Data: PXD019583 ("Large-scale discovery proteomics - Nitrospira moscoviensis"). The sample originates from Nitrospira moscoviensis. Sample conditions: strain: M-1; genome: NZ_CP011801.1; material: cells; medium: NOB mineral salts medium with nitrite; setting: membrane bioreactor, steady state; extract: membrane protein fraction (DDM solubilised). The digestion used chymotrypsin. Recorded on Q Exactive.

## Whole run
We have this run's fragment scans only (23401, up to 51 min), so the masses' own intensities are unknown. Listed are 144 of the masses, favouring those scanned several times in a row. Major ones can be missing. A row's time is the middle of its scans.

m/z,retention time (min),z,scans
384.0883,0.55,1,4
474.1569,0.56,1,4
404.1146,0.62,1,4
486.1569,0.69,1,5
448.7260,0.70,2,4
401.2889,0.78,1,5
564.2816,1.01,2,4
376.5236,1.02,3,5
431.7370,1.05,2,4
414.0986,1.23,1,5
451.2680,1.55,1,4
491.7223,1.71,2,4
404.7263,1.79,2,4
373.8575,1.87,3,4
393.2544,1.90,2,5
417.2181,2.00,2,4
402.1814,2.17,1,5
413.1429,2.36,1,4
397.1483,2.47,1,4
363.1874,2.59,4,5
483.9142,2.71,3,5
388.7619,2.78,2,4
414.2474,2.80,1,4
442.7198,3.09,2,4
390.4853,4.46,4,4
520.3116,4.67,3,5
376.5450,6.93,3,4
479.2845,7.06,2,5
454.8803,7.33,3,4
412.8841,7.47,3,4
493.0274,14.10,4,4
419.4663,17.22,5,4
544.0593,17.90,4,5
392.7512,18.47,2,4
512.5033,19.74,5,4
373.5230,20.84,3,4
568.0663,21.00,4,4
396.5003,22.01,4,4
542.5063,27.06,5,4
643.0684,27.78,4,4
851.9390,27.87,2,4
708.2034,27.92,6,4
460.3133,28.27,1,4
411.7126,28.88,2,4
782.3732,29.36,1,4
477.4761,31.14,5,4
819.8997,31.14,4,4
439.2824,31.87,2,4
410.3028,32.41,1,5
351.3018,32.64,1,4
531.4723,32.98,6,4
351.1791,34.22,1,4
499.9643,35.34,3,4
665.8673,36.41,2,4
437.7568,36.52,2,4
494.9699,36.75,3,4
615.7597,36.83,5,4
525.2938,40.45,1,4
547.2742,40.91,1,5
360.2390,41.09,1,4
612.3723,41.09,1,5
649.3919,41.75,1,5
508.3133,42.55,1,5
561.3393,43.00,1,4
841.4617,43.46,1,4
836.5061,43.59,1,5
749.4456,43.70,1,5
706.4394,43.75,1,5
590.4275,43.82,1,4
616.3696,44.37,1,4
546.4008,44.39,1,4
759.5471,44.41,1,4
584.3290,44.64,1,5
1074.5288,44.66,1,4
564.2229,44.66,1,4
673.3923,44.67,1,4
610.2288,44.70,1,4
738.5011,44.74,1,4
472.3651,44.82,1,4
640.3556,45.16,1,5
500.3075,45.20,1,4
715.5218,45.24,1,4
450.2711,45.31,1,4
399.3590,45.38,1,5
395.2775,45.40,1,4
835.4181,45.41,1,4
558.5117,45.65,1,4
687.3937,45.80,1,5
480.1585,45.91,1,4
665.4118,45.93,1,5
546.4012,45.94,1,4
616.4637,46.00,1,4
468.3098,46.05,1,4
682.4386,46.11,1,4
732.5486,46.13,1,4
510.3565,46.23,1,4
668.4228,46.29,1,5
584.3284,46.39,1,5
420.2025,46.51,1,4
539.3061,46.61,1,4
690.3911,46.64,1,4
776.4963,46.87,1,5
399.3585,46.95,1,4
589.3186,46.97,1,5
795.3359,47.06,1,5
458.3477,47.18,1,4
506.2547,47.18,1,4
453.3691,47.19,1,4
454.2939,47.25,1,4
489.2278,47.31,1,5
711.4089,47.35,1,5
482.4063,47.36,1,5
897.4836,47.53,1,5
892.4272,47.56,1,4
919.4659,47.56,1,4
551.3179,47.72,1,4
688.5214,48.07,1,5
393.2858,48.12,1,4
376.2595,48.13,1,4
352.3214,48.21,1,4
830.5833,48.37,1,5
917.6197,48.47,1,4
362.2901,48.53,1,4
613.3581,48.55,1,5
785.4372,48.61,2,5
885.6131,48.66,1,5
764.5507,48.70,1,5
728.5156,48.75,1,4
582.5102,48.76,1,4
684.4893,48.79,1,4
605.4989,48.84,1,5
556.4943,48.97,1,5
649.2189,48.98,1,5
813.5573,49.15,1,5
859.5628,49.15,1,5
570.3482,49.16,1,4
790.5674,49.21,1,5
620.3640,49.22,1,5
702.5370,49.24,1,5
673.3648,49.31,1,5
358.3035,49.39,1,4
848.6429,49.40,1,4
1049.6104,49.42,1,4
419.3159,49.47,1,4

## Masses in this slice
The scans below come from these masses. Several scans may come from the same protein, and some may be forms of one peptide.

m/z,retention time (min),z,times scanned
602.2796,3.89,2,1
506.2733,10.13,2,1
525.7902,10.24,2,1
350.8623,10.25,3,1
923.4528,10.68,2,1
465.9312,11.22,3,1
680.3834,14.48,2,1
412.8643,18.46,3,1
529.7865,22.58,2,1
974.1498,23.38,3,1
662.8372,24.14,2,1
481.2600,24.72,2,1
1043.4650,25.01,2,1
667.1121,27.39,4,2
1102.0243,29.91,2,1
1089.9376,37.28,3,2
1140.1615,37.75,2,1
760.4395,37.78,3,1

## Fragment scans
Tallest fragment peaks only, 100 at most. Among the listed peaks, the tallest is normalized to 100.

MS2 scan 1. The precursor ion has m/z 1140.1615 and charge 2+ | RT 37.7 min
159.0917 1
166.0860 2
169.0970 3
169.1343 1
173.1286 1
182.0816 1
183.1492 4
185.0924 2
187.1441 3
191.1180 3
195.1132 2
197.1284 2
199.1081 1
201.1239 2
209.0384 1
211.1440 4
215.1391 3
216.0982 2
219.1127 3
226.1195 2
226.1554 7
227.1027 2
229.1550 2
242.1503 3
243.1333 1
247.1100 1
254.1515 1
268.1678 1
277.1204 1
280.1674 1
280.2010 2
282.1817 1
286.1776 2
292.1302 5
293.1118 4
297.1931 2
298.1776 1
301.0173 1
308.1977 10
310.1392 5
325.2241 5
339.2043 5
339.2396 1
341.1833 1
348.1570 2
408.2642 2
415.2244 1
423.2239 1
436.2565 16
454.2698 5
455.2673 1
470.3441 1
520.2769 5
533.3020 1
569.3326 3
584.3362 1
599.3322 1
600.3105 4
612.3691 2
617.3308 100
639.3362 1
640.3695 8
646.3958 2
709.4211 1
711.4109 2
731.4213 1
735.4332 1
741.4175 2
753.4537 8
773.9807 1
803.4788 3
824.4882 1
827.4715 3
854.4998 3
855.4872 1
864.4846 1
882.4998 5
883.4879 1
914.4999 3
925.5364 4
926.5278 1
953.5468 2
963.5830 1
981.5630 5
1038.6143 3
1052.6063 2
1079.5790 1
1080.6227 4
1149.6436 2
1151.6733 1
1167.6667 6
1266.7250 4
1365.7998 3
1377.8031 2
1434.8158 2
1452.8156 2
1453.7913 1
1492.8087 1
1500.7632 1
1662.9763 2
Annotation: 182.08 = y1 +Y, 310.14 = y2 +Q, 423.22 = y3 +L, 520.28 = y4 +P, 617.33 = y5 +P, 827.47 = y7 +PL, 914.50 = y8 +S, 215.14 = b2 +TL, 286.18 = b3 +A, 612.37 = b6 +PKT, 741.42 = b7 +E, 854.50 = b8 +L, 925.54 = b9 +A, 1038.61 = b10 +I, 1167.67 = b11 +E, 584.34 = b11^2+, 1266.73 = b12 +V, 1365.80 = b13 +V, 1452.82 = b14 +S, 1662.98 = b16 +PL, 292.13 = y2-H2O, 293.11 = y2-NH3, 600.31 = y5-NH3, 1080.62 = y20-H2O^2+, 197.13 = b2-H2O, 268.17 = b3-H2O, 1149.64 = b11-H2O, 1434.82 = b14-H2O, 187.14 = a2, 169.10 = internal AP, 183.15 = internal PL-CO, 185.09 = internal SP, 195.11 = internal PP, 211.14 = internal PL, 226.16 = internal PK, 242.15 = internal LQ, 243.13 = internal EL, 280.17 = internal SPL-H2O, 282.18 = internal LAP, 297.19 = internal APK, 298.18 = internal SPL, 308.20 = internal PLP, 339.20 = internal PLQ, 436.26 = internal PPLQ, 569.33 = internal PKTEL, 640.37 = internal PKTELA, 646.40 = internal PLPPLQ
Top candidate: TLAPKTELAIEVVSPLPPLQY 90%
Protein: Putative TonB-dependent siderophore receptor (NITMOv2_3447, A0A0K2GG49)

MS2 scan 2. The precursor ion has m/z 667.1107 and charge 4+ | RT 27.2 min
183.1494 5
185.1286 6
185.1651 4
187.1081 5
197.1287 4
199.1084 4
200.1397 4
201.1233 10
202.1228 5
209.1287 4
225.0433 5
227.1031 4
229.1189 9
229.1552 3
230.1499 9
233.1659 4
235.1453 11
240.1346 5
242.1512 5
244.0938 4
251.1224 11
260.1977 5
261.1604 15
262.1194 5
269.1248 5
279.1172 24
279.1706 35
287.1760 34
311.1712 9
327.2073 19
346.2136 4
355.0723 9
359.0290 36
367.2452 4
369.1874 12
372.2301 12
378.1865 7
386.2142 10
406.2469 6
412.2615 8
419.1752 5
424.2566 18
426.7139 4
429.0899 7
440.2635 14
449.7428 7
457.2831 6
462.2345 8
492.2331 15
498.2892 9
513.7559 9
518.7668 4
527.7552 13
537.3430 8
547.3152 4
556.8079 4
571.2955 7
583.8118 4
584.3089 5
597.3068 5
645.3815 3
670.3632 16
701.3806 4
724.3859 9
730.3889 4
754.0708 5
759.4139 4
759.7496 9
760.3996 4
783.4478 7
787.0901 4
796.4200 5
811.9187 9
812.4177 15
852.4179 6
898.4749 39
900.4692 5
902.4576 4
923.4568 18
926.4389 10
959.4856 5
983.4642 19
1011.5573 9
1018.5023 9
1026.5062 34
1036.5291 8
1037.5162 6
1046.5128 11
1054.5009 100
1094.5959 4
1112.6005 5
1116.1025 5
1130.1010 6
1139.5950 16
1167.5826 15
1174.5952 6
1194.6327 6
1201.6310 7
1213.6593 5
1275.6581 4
Annotation: 279.17 = y2 +IF, 923.46 = y9, 571.30 = b6, 670.36 = b7 +V, 783.45 = b8 +I, 898.47 = b9 +D, 449.74 = b9^2+, 1011.56 = b10 +I, 1112.60 = b11 +T, 556.81 = b11^2+, 1213.66 = b12 +T, 1130.10 = b23^2+, 796.42 = b24^3+ +Q, 261.16 = y2-H2O
Top candidate: GNRTAAVIDITTKSGTRPGFGSAQIF 90%
Protein: Putative TonB-dependent siderophore receptor (NITMOv2_3447, A0A0K2GG49)
Probable co-eluting peptide: MPLRPESDGALF (2+), giving 498.29 = b4, 724.39 = b6, 926.44 = b8, 983.46 = b9, 1054.50 = b10, 1167.58 = b11

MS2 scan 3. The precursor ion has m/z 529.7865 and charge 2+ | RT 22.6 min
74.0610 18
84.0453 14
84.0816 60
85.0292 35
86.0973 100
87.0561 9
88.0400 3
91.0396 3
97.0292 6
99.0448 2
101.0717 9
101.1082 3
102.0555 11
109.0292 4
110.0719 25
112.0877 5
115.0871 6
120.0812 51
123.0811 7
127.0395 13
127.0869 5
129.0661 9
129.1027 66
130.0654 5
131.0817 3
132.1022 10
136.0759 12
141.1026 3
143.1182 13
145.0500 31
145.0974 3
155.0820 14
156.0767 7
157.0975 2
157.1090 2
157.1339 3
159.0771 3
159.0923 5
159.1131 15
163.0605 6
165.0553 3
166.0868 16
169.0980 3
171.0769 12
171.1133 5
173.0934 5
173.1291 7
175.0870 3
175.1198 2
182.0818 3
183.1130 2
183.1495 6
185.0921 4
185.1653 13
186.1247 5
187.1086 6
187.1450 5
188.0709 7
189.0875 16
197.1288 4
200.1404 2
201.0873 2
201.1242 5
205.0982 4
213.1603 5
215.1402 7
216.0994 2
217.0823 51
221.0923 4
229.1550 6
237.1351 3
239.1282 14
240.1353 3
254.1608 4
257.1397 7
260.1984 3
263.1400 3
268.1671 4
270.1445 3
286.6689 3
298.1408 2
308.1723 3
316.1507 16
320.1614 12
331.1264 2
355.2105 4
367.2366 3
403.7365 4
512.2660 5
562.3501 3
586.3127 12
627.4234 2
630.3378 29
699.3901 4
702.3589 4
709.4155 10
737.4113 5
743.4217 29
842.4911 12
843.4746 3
Annotation: 205.10 = y1 +W, 630.34 = y5, 743.42 = y6 +I, 842.49 = y7 +V, 217.08 = b2 +TD, 316.15 = b3 +V, 298.14 = b3-H2O, 74.06 = a1, 189.09 = a2, 355.21 = internal TPR, 86.10 = imm(L/I), 88.04 = imm(D), 112.09 = imm(R-NH3), 159.09 = imm(W)
Top candidate: TDVITPRAW 75%
Protein: Putative TonB-dependent siderophore receptor (NITMOv2_3447, A0A0K2GG49), if the peptide is right

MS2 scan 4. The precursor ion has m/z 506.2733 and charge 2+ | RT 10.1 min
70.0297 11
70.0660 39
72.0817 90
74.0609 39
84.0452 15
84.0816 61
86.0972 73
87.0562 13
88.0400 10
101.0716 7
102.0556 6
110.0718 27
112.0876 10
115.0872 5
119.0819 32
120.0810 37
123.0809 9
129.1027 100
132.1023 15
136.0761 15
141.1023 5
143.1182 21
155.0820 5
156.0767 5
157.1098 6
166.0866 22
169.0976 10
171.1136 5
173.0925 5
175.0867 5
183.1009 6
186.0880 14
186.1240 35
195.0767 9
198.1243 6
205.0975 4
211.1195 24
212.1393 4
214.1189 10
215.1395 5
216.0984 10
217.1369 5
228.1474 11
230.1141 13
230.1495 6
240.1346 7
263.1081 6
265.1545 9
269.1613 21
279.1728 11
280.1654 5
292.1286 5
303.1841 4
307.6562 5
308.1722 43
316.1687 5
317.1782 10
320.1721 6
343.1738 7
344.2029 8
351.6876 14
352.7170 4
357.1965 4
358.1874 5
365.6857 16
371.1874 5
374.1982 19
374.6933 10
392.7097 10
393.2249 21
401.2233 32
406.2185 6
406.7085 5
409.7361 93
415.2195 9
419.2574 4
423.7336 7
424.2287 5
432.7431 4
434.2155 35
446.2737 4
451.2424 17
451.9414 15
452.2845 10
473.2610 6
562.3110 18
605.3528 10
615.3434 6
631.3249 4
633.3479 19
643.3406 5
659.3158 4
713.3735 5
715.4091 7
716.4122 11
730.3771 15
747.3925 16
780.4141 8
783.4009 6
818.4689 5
Annotation: 166.09 = y1 +F, 265.15 = y2 +V, 320.17 = b2 +RY, 434.22 = b3 +N, 562.31 = b4 +K, 633.35 = b5 +A, 317.18 = b5^2+, 747.39 = b6 +N, 374.20 = b6^2+, 423.73 = b7^2+ +V, 615.34 = b5-H2O, 308.17 = b5-H2O^2+, 365.69 = b6-NH3^2+, 415.22 = b7-NH3^2+, 406.22 = a3, 605.35 = a5, 72.08 = imm(V), 84.08 = imm(K-NH3), 87.06 = imm(N), 112.09 = imm(R-NH3), 120.08 = imm(F), 136.08 = imm(Y)
Top candidate: RYNKANVF 90%
Protein: Putative TonB-dependent siderophore receptor (NITMOv2_3447, A0A0K2GG49)

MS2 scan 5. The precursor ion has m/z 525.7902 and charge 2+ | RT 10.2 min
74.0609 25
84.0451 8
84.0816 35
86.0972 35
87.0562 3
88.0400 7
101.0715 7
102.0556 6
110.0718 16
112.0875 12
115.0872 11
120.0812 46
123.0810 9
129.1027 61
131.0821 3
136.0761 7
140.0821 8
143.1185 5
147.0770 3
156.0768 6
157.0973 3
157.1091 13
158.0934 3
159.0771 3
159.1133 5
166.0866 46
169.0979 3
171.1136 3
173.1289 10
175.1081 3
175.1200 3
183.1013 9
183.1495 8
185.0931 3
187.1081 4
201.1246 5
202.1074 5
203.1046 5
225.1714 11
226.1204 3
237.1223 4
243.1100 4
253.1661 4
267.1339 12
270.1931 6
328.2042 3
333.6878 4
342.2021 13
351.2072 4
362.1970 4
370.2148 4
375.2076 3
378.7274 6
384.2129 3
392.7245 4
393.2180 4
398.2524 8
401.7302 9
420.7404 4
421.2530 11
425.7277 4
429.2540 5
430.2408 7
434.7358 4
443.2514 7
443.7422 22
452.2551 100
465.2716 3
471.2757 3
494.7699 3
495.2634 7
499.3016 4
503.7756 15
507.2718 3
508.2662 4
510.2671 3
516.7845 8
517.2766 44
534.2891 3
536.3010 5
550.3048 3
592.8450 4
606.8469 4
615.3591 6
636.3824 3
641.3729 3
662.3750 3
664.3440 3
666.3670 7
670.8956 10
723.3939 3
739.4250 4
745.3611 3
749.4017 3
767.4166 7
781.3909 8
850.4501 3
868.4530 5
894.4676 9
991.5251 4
Annotation: 166.09 = y1 +F, 267.13 = y2 +T, 781.39 = y6, 894.47 = y7 +L, 270.19 = b2 +RL, 398.25 = b3 +Q, 342.20 = b5^2+ +ER, 392.72 = b6^2+ +T, 443.25 = b7^2+ +T, 253.17 = b2-NH3, 510.27 = b4-NH3, 666.37 = b5-NH3, 333.69 = b5-NH3^2+, 767.42 = b6-NH3, 384.21 = b6-NH3^2+, 868.45 = b7-NH3, 434.74 = b7-NH3^2+, 516.78 = parent-H2O^2+, 517.28 = parent-NH3^2+, 74.06 = imm(T), 84.05 = imm(E-H2O), 86.10 = imm(L/I), 101.07 = imm(Q), 102.06 = imm(E), 112.09 = imm(R-NH3), 120.08 = imm(F)
Top candidate: RLQERTTF 99%
Protein: Putative TonB-dependent siderophore receptor (NITMOv2_3447, A0A0K2GG49)

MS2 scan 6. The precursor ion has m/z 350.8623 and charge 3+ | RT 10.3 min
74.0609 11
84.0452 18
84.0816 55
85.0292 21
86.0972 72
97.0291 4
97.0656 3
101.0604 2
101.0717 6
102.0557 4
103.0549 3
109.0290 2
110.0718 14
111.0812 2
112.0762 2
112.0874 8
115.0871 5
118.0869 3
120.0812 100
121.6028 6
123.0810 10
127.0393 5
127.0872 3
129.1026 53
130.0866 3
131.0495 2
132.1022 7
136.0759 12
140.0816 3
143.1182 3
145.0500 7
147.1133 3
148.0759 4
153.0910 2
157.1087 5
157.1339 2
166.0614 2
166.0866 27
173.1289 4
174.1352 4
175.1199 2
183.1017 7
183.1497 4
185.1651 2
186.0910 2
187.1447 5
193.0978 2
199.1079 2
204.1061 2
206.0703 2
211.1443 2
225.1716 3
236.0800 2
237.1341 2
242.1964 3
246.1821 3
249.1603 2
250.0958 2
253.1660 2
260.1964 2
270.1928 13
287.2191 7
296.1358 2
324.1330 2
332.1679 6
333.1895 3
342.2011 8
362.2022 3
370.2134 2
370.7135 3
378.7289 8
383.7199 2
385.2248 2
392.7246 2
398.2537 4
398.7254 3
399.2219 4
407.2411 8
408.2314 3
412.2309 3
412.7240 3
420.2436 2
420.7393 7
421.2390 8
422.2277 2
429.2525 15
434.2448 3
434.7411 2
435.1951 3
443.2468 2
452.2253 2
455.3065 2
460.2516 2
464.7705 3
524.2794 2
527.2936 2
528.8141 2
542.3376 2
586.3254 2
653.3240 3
The same neutral mass as scan 5, in a different charge state and at about the same time. The peaks in common include scan 5's b2, b3, b5^2+, b6^2+, b7^2+ and y1.
Annotation: 166.09 = y1 +F, 524.28 = y4 +RTT, 653.32 = y5 +E, 270.19 = b2 +RL, 398.25 = b3 +Q, 527.29 = b4 +E, 342.20 = b5^2+ +R, 392.72 = b6^2+ +T, 443.25 = b7^2+ +T, 148.08 = y1-H2O, 253.17 = b2-NH3, 127.09 = b2-NH3^2+, 383.72 = b6-H2O^2+, 434.24 = b7-H2O^2+, 434.74 = b7-NH3^2+, 242.20 = a2, 74.06 = imm(T), 84.05 = imm(E-H2O), 86.10 = imm(L/I), 101.07 = imm(Q), 102.06 = imm(E), 112.09 = imm(R-NH3), 120.08 = imm(F)
Top candidate: RLQERTTF 99%
Protein: Putative TonB-dependent siderophore receptor (NITMOv2_3447, A0A0K2GG49)

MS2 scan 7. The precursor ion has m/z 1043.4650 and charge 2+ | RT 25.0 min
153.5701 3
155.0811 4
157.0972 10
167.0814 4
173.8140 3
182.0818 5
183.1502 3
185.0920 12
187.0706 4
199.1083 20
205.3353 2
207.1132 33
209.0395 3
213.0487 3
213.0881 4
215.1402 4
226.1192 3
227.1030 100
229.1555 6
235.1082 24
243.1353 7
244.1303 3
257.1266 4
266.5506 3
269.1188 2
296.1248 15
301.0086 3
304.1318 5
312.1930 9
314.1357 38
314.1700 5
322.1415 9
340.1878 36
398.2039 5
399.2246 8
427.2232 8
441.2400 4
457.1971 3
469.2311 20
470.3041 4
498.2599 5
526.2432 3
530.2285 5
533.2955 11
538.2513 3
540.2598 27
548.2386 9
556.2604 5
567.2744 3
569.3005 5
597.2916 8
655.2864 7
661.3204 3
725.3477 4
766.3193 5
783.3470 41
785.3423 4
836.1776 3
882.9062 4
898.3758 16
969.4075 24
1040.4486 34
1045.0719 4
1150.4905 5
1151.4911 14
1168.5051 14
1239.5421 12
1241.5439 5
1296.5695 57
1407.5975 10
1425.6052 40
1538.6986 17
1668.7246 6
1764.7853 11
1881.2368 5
Annotation: 182.08 = y1 +Y, 540.26 = y4 +RMA, 655.29 = y5 +D, 783.35 = y6 +Q, 898.38 = y7 +D, 969.41 = y8 +A, 1040.45 = y9 +A, 1168.51 = y10 +Q, 1239.54 = y11 +A, 1296.57 = y12 +G, 1425.61 = y13 +E, 1538.70 = y14 +I, 1764.79 = y16 +PE, 882.91 = y16^2+, 235.11 = b2 +AY, 322.14 = b3 +S, 548.24 = b5 +PE, 661.32 = b6 +I, 766.32 = y6-NH3, 1150.49 = y10-H2O, 1151.49 = y10-NH3, 1407.60 = y13-H2O, 304.13 = b3-H2O, 530.23 = b5-H2O, 207.11 = a2, 157.10 = internal SP-CO, 167.08 = internal SP-H2O, 185.09 = internal SP, 187.07 = internal EG, 199.11 = internal PE-CO, 215.14 = internal EI-CO, 227.10 = internal PE, 243.14 = internal EI, 257.13 = internal GAQ, 296.12 = internal SPE-H2O, 314.14 = internal SPE, 340.19 = internal PEI, 469.23 = internal PEIE, 597.29 = internal PEIEGA
Top candidate: AYSPEIEGAQAADQDRMAY 99%
Protein: Putative TonB-dependent siderophore receptor (NITMOv2_3447, A0A0K2GG49)

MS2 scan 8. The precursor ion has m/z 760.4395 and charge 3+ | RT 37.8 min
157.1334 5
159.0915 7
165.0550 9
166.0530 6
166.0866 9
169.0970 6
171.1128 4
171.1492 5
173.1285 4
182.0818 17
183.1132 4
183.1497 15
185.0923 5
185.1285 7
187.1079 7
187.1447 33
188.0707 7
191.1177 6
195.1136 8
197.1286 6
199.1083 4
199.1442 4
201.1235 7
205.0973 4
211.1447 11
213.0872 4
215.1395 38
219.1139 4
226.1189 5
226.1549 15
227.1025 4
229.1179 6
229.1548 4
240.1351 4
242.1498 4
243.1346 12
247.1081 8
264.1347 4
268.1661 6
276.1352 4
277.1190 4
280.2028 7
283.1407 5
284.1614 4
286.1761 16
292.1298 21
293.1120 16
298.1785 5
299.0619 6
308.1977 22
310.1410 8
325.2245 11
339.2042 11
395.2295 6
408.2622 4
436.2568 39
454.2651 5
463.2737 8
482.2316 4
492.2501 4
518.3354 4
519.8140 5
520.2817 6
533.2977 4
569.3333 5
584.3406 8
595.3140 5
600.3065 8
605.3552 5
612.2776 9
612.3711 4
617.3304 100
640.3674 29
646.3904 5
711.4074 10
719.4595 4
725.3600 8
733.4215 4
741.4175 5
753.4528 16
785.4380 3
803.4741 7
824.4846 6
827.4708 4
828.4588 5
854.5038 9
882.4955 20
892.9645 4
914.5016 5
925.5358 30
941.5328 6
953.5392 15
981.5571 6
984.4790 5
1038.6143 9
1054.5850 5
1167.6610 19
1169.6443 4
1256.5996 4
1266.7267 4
The same neutral mass as scan 1, at another charge and at about the same time. Recurring here: that scan's b11^2+, b12, y1, y2, y4, y5, y7 and y8.
Annotation: 182.08 = y1 +Y, 310.14 = y2 +Q, 520.28 = y4 +PL, 617.33 = y5 +P, 827.47 = y7 +PL, 914.50 = y8 +S, 215.14 = b2 +TL, 286.18 = b3 +A, 612.37 = b6 +PKT, 741.42 = b7 +E, 854.50 = b8 +L, 925.54 = b9 +A, 463.27 = b9^2+, 1038.61 = b10 +I, 519.81 = b10^2+, 1167.66 = b11 +E, 584.34 = b11^2+, 1266.73 = b12 +V, 292.13 = y2-H2O, 293.11 = y2-NH3, 600.31 = y5-NH3, 197.13 = b2-H2O, 268.17 = b3-H2O, 298.18 = b6-NH3^2+, 454.27 = b9-H2O^2+, 187.14 = a2, 284.16 = internal VSP, 308.20 = internal PLP, 339.20 = internal PLQ, 395.23 = internal SPLP, 436.26 = internal PPLQ, 518.34 = internal PLPPL, 569.33 = internal PKTEL, 640.37 = internal PKTELA, 646.39 = internal PLPPLQ
Top candidate: TLAPKTELAIEVVSPLPPLQY 99%
Protein: Putative TonB-dependent siderophore receptor (NITMOv2_3447, A0A0K2GG49)

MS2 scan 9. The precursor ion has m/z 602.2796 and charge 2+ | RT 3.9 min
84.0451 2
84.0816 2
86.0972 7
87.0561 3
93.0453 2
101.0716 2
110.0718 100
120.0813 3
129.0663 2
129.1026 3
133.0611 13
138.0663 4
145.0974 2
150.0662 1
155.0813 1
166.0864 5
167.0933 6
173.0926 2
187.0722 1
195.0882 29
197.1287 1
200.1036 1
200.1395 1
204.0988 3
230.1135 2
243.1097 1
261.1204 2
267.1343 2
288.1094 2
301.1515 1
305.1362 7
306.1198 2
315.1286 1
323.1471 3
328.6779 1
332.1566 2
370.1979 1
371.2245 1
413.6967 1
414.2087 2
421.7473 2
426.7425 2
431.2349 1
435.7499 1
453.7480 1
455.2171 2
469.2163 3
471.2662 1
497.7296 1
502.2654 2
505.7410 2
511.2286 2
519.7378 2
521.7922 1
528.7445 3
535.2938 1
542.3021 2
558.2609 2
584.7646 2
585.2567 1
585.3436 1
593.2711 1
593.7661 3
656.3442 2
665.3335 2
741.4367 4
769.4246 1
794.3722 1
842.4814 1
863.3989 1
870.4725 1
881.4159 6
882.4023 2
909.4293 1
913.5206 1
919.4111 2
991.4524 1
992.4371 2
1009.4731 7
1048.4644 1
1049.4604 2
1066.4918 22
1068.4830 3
Annotation: 166.09 = y1 +F, 267.13 = y2 +T, 665.33 = y5 +RNQ, 881.42 = y7 +SE, 1009.47 = y8 +Q, 1066.49 = y9 +G, 195.09 = b2 +HG, 323.15 = b3 +Q, 469.22 = b8^2+, 519.74 = b9^2+ +T, 863.40 = y7-H2O, 991.45 = y8-H2O, 992.44 = y8-NH3, 1049.46 = y9-NH3, 305.14 = b3-H2O, 306.12 = b3-NH3, 919.41 = b8-H2O, 511.23 = b9-NH3^2+, 167.09 = a2, 593.27 = parent-H2O^2+, 593.77 = parent-NH3^2+, 230.11 = internal QT, 243.11 = internal NQ, 84.05 = imm(E-H2O), 87.06 = imm(N), 101.07 = imm(Q), 110.07 = imm(H), 120.08 = imm(F)
Top candidate: HGQSERNQTF 99%
Protein: Putative TonB-dependent siderophore receptor (NITMOv2_3447, A0A0K2GG49)

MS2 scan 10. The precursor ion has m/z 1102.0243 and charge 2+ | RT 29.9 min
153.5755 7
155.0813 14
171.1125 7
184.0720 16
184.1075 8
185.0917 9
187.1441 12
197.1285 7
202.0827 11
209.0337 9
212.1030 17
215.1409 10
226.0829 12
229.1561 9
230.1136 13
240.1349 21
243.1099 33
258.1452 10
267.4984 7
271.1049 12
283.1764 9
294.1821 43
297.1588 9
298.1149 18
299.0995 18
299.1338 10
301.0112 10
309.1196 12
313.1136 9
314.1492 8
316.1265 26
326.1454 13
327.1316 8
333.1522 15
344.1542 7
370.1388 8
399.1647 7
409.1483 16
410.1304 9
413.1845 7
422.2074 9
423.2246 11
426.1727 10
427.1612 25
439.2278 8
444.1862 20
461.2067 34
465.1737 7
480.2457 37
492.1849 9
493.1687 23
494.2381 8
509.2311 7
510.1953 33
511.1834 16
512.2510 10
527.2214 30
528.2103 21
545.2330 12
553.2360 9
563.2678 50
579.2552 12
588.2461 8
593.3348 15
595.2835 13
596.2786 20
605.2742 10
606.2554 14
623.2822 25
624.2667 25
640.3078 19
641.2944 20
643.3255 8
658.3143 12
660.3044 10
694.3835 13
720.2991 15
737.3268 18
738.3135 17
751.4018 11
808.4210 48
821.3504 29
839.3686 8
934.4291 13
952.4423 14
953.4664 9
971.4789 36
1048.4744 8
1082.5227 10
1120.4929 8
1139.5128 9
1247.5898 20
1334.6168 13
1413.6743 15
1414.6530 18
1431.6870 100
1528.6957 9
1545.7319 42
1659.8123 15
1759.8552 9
Annotation: 294.18 = y2 +KF, 423.22 = y3 +E, 480.25 = y4 +G, 593.33 = y5 +I, 694.38 = y6 +T, 751.40 = y7 +G, 808.42 = y8 +G, 971.48 = y9 +Y, 1247.59 = y11 +FE, 1334.62 = y12 +S, 1431.69 = y13 +P, 1545.73 = y14 +N, 1759.86 = y16 +TI, 202.08 = b3 +GGS, 316.13 = b4 +N, 444.19 = b5 +Q, 545.23 = b6 +T, 658.31 = b7 +I, 953.47 = y9-H2O, 1082.52 = y10-H2O, 1413.67 = y13-H2O, 1414.65 = y13-NH3, 1528.70 = y14-NH3, 184.07 = b3-H2O, 298.11 = b4-H2O, 299.10 = b4-NH3, 426.17 = b5-H2O, 427.16 = b5-NH3, 527.22 = b6-H2O, 528.21 = b6-NH3, 640.31 = b7-H2O, 641.29 = b7-NH3, 171.11 = internal IG, 184.11 = internal NP-CO, 185.09 = internal PS, 187.14 = internal TI-CO, 197.13 = internal TI-H2O, 212.10 = internal NP, 215.14 = internal TI, 230.11 = internal QT, 240.13 = internal EK-H2O, 243.11 = internal NQ, 258.15 = internal EK, 299.13 = internal NPS, 461.21 = internal PSFE, 624.27 = internal PSFEY
Top candidate: GGSNQTINPSFEYGGTIGEKF 99%
Protein: Putative TonB-dependent siderophore receptor (NITMOv2_3447, A0A0K2GG49)

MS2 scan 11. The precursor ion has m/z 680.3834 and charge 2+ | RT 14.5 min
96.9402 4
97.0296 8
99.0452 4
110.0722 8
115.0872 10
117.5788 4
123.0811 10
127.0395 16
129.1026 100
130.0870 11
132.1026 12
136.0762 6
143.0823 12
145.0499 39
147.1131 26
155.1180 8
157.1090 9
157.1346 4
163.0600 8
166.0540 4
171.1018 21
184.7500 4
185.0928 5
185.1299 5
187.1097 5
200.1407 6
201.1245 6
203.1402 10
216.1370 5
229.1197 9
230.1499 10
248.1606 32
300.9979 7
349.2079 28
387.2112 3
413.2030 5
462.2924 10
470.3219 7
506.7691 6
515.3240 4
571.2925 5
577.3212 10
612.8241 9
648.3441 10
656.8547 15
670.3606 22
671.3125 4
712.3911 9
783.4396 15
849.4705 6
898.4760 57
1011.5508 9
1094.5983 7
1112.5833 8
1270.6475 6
Against scan 2, the neutral mass is about 1305.66 Da lighter. Recurring here: that scan's b6, b7, b8, b9 and b10.
Annotation: 147.11 = y1 +K, 248.16 = y2 +T, 349.21 = y3 +T, 462.29 = y4 +I, 577.32 = y5 +D, 571.29 = b6, 670.36 = b7 +V, 783.44 = b8 +I, 898.48 = b9 +D, 1011.55 = b10 +I, 129.10 = y1-H2O, 130.09 = y1-NH3, 230.15 = y2-H2O, 1094.60 = b11-H2O
Top candidate: GNRTAAVIDITTK 99%
Protein: Putative TonB-dependent siderophore receptor (NITMOv2_3447, A0A0K2GG49)

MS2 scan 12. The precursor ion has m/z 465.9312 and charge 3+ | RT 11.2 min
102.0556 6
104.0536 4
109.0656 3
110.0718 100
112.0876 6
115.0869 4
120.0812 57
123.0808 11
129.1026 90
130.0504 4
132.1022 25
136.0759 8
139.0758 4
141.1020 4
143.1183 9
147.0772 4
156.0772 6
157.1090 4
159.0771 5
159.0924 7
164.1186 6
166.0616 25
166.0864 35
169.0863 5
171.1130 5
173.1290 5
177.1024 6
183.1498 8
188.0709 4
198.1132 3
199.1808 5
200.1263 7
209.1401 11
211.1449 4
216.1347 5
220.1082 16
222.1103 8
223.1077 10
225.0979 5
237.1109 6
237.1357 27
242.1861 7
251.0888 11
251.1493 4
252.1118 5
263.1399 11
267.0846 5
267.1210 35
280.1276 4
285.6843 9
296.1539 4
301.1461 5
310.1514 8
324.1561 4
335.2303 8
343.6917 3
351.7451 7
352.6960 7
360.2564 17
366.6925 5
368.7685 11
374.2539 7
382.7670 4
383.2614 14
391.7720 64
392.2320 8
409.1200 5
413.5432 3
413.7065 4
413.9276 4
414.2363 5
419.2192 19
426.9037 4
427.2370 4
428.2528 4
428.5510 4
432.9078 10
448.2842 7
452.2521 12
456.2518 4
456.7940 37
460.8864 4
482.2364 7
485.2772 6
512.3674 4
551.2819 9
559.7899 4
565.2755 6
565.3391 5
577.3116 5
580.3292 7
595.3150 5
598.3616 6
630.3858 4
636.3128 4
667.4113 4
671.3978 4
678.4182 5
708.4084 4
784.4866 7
Annotation: 166.09 = y1 +F, 223.11 = y2 +G, 324.16 = y3 +T, 452.25 = y4 +K, 565.34 = y5 +I, 678.42 = y6 +L, 580.33 = y10^2+, 432.91 = y11^3+ +H, 237.14 = b2 +VH, 209.14 = a2, 482.24 = internal HSKE, 102.06 = imm(E), 110.07 = imm(H), 120.08 = imm(F)
Top candidate: VHSKEHLIKTGF 98%
Protein: Putative TonB-dependent siderophore receptor (NITMOv2_3447, A0A0K2GG49)

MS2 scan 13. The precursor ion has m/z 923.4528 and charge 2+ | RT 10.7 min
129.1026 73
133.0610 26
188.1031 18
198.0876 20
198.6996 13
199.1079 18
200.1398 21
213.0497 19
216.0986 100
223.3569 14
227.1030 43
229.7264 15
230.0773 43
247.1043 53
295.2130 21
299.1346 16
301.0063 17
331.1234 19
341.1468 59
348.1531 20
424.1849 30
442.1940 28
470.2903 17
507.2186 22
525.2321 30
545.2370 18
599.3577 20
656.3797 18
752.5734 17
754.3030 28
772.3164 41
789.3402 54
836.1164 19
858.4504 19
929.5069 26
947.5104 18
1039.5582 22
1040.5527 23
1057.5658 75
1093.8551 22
Annotation: 133.06 = y1 +N, 247.10 = y2 +N, 348.15 = y3 +T, 789.34 = y7, 200.14 = b2 +AK, 599.36 = b6, 656.38 = b7 +G, 929.51 = b10 +TTA, 1057.57 = b11 +Q, 230.08 = y2-NH3, 331.12 = y3-NH3, 545.24 = y5-H2O, 772.32 = y7-NH3, 295.21 = b3-H2O, 1039.56 = b11-H2O, 188.10 = internal NT-CO, 198.09 = internal NT-H2O, 199.11 = internal PE-CO, 216.10 = internal NT, 227.10 = internal PE, 341.15 = internal PEN, 442.19 = internal PENT, 1040.55 = b11-H2O iso1
Top candidate: AKLNTAGTTAQPENTTNN 90%
Protein: Putative TonB-dependent siderophore receptor (NITMOv2_3447, A0A0K2GG49)

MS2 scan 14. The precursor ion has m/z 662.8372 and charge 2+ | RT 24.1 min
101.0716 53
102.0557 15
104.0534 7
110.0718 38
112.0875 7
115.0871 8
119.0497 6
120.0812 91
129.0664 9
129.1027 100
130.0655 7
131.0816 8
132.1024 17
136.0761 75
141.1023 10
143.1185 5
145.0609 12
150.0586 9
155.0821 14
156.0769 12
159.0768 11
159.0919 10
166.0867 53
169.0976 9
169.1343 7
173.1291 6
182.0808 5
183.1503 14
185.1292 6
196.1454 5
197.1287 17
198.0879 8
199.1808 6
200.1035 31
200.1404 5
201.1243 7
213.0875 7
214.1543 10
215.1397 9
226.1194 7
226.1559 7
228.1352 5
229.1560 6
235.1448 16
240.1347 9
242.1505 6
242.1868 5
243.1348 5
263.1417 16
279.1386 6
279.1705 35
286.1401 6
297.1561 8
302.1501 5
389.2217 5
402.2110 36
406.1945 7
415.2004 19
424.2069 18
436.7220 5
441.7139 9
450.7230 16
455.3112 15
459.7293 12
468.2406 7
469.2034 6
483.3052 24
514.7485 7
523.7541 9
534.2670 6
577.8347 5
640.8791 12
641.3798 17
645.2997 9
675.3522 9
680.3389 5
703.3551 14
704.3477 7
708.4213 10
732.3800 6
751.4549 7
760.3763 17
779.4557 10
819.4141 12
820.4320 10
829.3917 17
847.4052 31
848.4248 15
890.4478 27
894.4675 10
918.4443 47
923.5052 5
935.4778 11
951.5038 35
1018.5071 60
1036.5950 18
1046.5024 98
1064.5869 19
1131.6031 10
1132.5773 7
Annotation: 166.09 = y1 +F, 279.17 = y2 +I, 145.06 = b2 +SG, 402.21 = b4 +TR, 703.36 = b7 +PGF, 760.38 = b8 +G, 847.41 = b9 +S, 424.21 = b9^2+, 918.44 = b10 +A, 459.73 = b10^2+, 1046.50 = b11 +Q, 523.75 = b11^2+, 389.22 = y3-H2O, 829.39 = b9-H2O, 415.20 = b9-H2O^2+, 450.72 = b10-H2O^2+, 514.75 = b11-H2O^2+, 732.38 = a8, 819.41 = a9, 890.45 = a10, 1018.51 = a11, 302.15 = internal PGF, 101.07 = imm(Q), 112.09 = imm(R-NH3), 120.08 = imm(F)
Top candidate: SGTRPGFGSAQIF 99%
Protein: Putative TonB-dependent siderophore receptor (NITMOv2_3447, A0A0K2GG49)

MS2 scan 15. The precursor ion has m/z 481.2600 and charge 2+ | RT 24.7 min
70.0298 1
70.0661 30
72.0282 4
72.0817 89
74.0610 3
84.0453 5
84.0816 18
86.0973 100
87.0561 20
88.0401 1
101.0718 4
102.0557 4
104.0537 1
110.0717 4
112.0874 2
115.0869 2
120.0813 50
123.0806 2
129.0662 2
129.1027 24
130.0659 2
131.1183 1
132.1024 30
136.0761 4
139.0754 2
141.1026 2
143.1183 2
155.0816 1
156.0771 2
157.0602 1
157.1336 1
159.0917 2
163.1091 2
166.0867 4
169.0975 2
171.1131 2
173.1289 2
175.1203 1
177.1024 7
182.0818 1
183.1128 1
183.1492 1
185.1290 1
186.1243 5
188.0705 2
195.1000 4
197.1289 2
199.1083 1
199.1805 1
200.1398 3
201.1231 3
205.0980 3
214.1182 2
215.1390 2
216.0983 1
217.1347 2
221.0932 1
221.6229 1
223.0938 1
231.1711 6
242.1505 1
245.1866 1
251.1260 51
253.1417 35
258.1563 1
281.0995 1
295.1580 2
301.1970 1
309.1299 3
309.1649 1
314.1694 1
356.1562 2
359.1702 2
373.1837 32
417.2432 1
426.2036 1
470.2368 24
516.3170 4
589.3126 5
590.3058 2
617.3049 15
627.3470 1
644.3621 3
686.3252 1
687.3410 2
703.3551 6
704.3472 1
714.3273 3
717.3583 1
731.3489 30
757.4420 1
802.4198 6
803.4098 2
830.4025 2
Annotation: 132.10 = y1 +L, 231.17 = y2 +V, 258.16 = b2 +RT, 373.18 = b3 +D, 470.24 = b4 +P, 617.30 = b5 +F, 731.35 = b6 +N, 687.34 = y6-NH3, 356.16 = b3-NH3, 714.33 = b6-NH3, 589.31 = a5, 703.36 = a6, 186.12 = internal NV-CO, 214.12 = internal NV, 359.17 = internal PFN, 70.07 = imm(P), 72.08 = imm(V), 74.06 = imm(T), 86.10 = imm(L/I), 87.06 = imm(N), 88.04 = imm(D), 112.09 = imm(R-NH3), 120.08 = imm(F)
Top candidate: RTDPFNVL 99%
Protein: Putative TonB-dependent siderophore receptor (NITMOv2_3447, A0A0K2GG49)

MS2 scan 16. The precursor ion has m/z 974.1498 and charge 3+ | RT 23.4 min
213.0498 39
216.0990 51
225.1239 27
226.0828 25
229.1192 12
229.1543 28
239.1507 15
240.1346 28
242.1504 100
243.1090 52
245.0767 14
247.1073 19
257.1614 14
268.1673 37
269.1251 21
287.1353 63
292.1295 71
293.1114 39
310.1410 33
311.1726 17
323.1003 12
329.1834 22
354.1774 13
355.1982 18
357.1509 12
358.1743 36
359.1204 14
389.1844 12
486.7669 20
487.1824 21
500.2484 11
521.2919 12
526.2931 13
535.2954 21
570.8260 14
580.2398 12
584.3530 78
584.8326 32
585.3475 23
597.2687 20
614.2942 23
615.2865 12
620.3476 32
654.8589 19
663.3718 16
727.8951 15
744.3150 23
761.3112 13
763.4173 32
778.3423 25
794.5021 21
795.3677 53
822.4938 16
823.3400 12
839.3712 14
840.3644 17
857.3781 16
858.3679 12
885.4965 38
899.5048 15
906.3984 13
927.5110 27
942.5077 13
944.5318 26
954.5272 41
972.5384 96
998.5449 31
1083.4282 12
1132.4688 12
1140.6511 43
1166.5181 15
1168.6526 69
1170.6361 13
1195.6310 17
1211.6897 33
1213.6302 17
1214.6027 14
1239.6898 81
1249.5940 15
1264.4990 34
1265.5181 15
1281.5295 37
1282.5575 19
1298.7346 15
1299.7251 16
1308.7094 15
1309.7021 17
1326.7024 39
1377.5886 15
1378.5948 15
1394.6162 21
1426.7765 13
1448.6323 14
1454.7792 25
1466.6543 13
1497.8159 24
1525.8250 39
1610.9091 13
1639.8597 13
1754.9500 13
Annotation: 310.14 = y2 +QY, 795.37 = y6, 1166.52 = y9 +ENQ, 1281.53 = y10 +D, 1394.62 = y11 +I, 242.15 = b2 +LQ, 329.18 = b3 +S, 584.35 = b5 +VR, 885.50 = b8 +PGF, 972.54 = b9 +S, 486.77 = b9^2+, 535.30 = b10^2+ +P, 1168.65 = b11 +V, 584.83 = b11^2+, 1239.69 = b12 +A, 620.35 = b12^2+, 1454.78 = b14 +SQ, 727.90 = b14^2+, 1525.83 = b15 +A, 763.42 = b15^2+, 292.13 = y2-H2O, 293.11 = y2-NH3, 778.34 = y6-NH3, 389.18 = y6-H2O^2+, 906.40 = y7-NH3, 1264.50 = y10-NH3, 1377.59 = y11-NH3, 1448.63 = y12-NH3, 225.12 = b2-NH3, 311.17 = b3-H2O, 954.53 = b9-H2O, 526.29 = b10-H2O^2+, 1308.71 = b13-H2O, 1309.70 = b13-NH3, 654.86 = b13-H2O^2+, 944.53 = a9, 1140.65 = a11, 1211.69 = a12, 1497.82 = a15, 216.10 = internal QS, 229.12 = internal ID, 243.11 = internal NQ, 245.08 = internal DE, 257.16 = internal QK, 268.17 = internal PVA, 269.13 = internal ASQ-H2O, 287.14 = internal ASQ, 355.20 = internal SPVA, 357.15 = internal NNQ, 358.17 = internal ASQA, 359.12 = internal DEN, 487.18 = internal DENQ, 500.25 = internal ENQK, 1378.59 = y11-NH3 iso1
Top candidate: LQSVRPGFSPVASQAIDENQKENNQY as its M+1 isotope 99%
Protein: Putative TonB-dependent siderophore receptor (NITMOv2_3447, A0A0K2GG49)

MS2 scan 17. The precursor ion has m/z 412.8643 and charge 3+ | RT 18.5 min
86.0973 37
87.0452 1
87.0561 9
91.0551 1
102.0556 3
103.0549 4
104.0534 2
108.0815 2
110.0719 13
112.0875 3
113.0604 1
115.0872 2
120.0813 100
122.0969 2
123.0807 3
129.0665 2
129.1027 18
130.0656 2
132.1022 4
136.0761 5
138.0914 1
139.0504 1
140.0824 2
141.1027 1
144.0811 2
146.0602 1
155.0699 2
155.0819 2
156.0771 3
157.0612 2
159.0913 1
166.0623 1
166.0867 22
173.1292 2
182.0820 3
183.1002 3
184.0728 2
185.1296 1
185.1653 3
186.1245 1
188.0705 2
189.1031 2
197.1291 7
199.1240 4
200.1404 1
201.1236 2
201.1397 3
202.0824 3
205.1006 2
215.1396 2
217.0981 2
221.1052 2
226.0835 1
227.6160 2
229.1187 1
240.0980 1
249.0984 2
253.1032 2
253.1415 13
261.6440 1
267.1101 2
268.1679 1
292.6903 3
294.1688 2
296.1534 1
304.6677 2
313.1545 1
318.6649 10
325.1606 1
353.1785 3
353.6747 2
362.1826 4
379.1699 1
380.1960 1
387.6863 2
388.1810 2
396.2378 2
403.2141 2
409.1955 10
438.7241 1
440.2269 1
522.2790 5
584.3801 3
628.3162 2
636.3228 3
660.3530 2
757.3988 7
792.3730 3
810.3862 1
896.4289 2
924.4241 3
Annotation: 166.09 = y1 +F, 313.15 = y2 +F, 294.17 = b2 +RH, 409.20 = b3 +D, 205.10 = b3^2+, 522.28 = b4 +I, 261.64 = b4^2+, 636.32 = b5 +N, 318.66 = b5^2+, 362.18 = b6^2+ +S, 810.39 = b7 +S, 924.42 = b8 +N, 353.18 = b6-H2O^2+, 792.37 = b7-H2O, 184.07 = internal NS-H2O, 201.12 = internal DI-CO, 202.08 = internal NS, 229.12 = internal DI, 86.10 = imm(L/I), 87.06 = imm(N), 110.07 = imm(H), 112.09 = imm(R-NH3), 120.08 = imm(F)
Top candidate: RHDINSSNFF 99%
Protein: Putative TonB-dependent siderophore receptor (NITMOv2_3447, A0A0K2GG49)

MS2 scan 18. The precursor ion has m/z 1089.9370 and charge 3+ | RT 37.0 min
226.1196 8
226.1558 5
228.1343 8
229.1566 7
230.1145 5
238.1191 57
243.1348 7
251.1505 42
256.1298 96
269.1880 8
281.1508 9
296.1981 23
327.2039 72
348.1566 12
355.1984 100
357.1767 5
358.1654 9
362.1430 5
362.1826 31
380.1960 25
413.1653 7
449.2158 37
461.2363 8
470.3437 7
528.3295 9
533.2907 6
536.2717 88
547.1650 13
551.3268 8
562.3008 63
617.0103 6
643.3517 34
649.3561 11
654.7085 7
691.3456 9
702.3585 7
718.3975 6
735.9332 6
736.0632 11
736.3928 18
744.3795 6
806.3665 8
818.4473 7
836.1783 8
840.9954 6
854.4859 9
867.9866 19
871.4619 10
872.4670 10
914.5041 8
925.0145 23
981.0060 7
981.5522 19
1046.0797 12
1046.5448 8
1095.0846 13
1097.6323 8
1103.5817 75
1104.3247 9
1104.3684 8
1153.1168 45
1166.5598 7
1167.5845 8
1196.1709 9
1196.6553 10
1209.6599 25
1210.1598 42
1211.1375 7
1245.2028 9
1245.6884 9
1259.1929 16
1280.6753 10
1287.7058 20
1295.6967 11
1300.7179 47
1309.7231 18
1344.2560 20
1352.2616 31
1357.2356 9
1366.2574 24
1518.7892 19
Annotation: 281.15 = y2 +VY, 536.27 = y5 +PSA, 649.36 = y6 +I, 528.33 = b5, 643.35 = b6 +D, 871.46 = b8 +VE, 1097.63 = b10 +LL, 818.45 = b15^2+, 867.99 = b16^2+ +V, 925.01 = b17^2+ +N, 981.55 = b18^2+ +L, 1046.08 = b19^2+ +E, 1103.58 = b20^2+ +D, 1153.12 = b21^2+ +V, 1209.66 = b22^2+ +L, 1259.19 = b23^2+ +V, 1309.72 = b24^2+ +T, 1366.26 = b25^2+ +I, 226.12 = b3-H2O, 1300.72 = b24-H2O^2+, 238.12 = internal PSA-H2O, 256.13 = internal PSA, 327.20 = internal VNL, 355.20 = internal PSAV, 357.18 = internal NLE, 872.47 = b8 iso1, 1210.16 = b22^2+ iso1
Top candidate: GVSRKDVELLPRGNNVNLEDVLVTIPSAVY as its M+1 isotope 99%
Protein: Putative TonB-dependent siderophore receptor (NITMOv2_3447, A0A0K2GG49)

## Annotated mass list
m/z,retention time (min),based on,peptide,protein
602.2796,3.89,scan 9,HGQSERNQTF,Putative TonB-dependent siderophore receptor (A0A0K2GG49)
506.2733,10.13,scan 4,RYNKANVF,Putative TonB-dependent siderophore receptor (A0A0K2GG49)
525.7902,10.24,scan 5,RLQERTTF,Putative TonB-dependent siderophore receptor (A0A0K2GG49)
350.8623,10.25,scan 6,RLQERTTF,Putative TonB-dependent siderophore receptor (A0A0K2GG49)
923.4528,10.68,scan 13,AKLNTAGTTAQPENTTNN,Putative TonB-dependent siderophore receptor (A0A0K2GG49)
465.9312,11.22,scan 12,VHSKEHLIKTGF,Putative TonB-dependent siderophore receptor (A0A0K2GG49)
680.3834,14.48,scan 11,GNRTAAVIDITTK,Putative TonB-dependent siderophore receptor (A0A0K2GG49)
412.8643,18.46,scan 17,RHDINSSNFF,Putative TonB-dependent siderophore receptor (A0A0K2GG49)
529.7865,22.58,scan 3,TDVITPRAW (uncertain),"Putative TonB-dependent siderophore receptor (A0A0K2GG49), if the peptide is right"
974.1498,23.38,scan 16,LQSVRPGFSPVASQAIDENQKENNQY as its M+1 isotope,Putative TonB-dependent siderophore receptor (A0A0K2GG49)
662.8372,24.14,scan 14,SGTRPGFGSAQIF,Putative TonB-dependent siderophore receptor (A0A0K2GG49)
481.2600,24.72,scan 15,RTDPFNVL,Putative TonB-dependent siderophore receptor (A0A0K2GG49)
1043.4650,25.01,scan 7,AYSPEIEGAQAADQDRMAY,Putative TonB-dependent siderophore receptor (A0A0K2GG49)
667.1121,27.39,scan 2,GNRTAAVIDITTKSGTRPGFGSAQIF,Putative TonB-dependent siderophore receptor (A0A0K2GG49)
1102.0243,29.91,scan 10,GGSNQTINPSFEYGGTIGEKF,Putative TonB-dependent siderophore receptor (A0A0K2GG49)
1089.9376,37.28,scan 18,GVSRKDVELLPRGNNVNLEDVLVTIPSAVY as its M+1 isotope,Putative TonB-dependent siderophore receptor (A0A0K2GG49)
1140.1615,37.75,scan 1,TLAPKTELAIEVVSPLPPLQY,Putative TonB-dependent siderophore receptor (A0A0K2GG49)
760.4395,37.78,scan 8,TLAPKTELAIEVVSPLPPLQY,Putative TonB-dependent siderophore receptor (A0A0K2GG49)

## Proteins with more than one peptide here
- Scans 1, 2, 4, 5, 6, 7, 8, 9, 10, 11, 12, 13, 14, 15, 16, 17 and 18: 15 peptides of Putative TonB-dependent siderophore receptor (NITMOv2_3447, A0A0K2GG49). These scans cover residues 118-138, 146-175, 231-277, 303-312, 356-381, 387-396, 410-436, 447-458, 538-545, 564-581 and 708-715 of its 807 residues. Scan 3 may belong here too.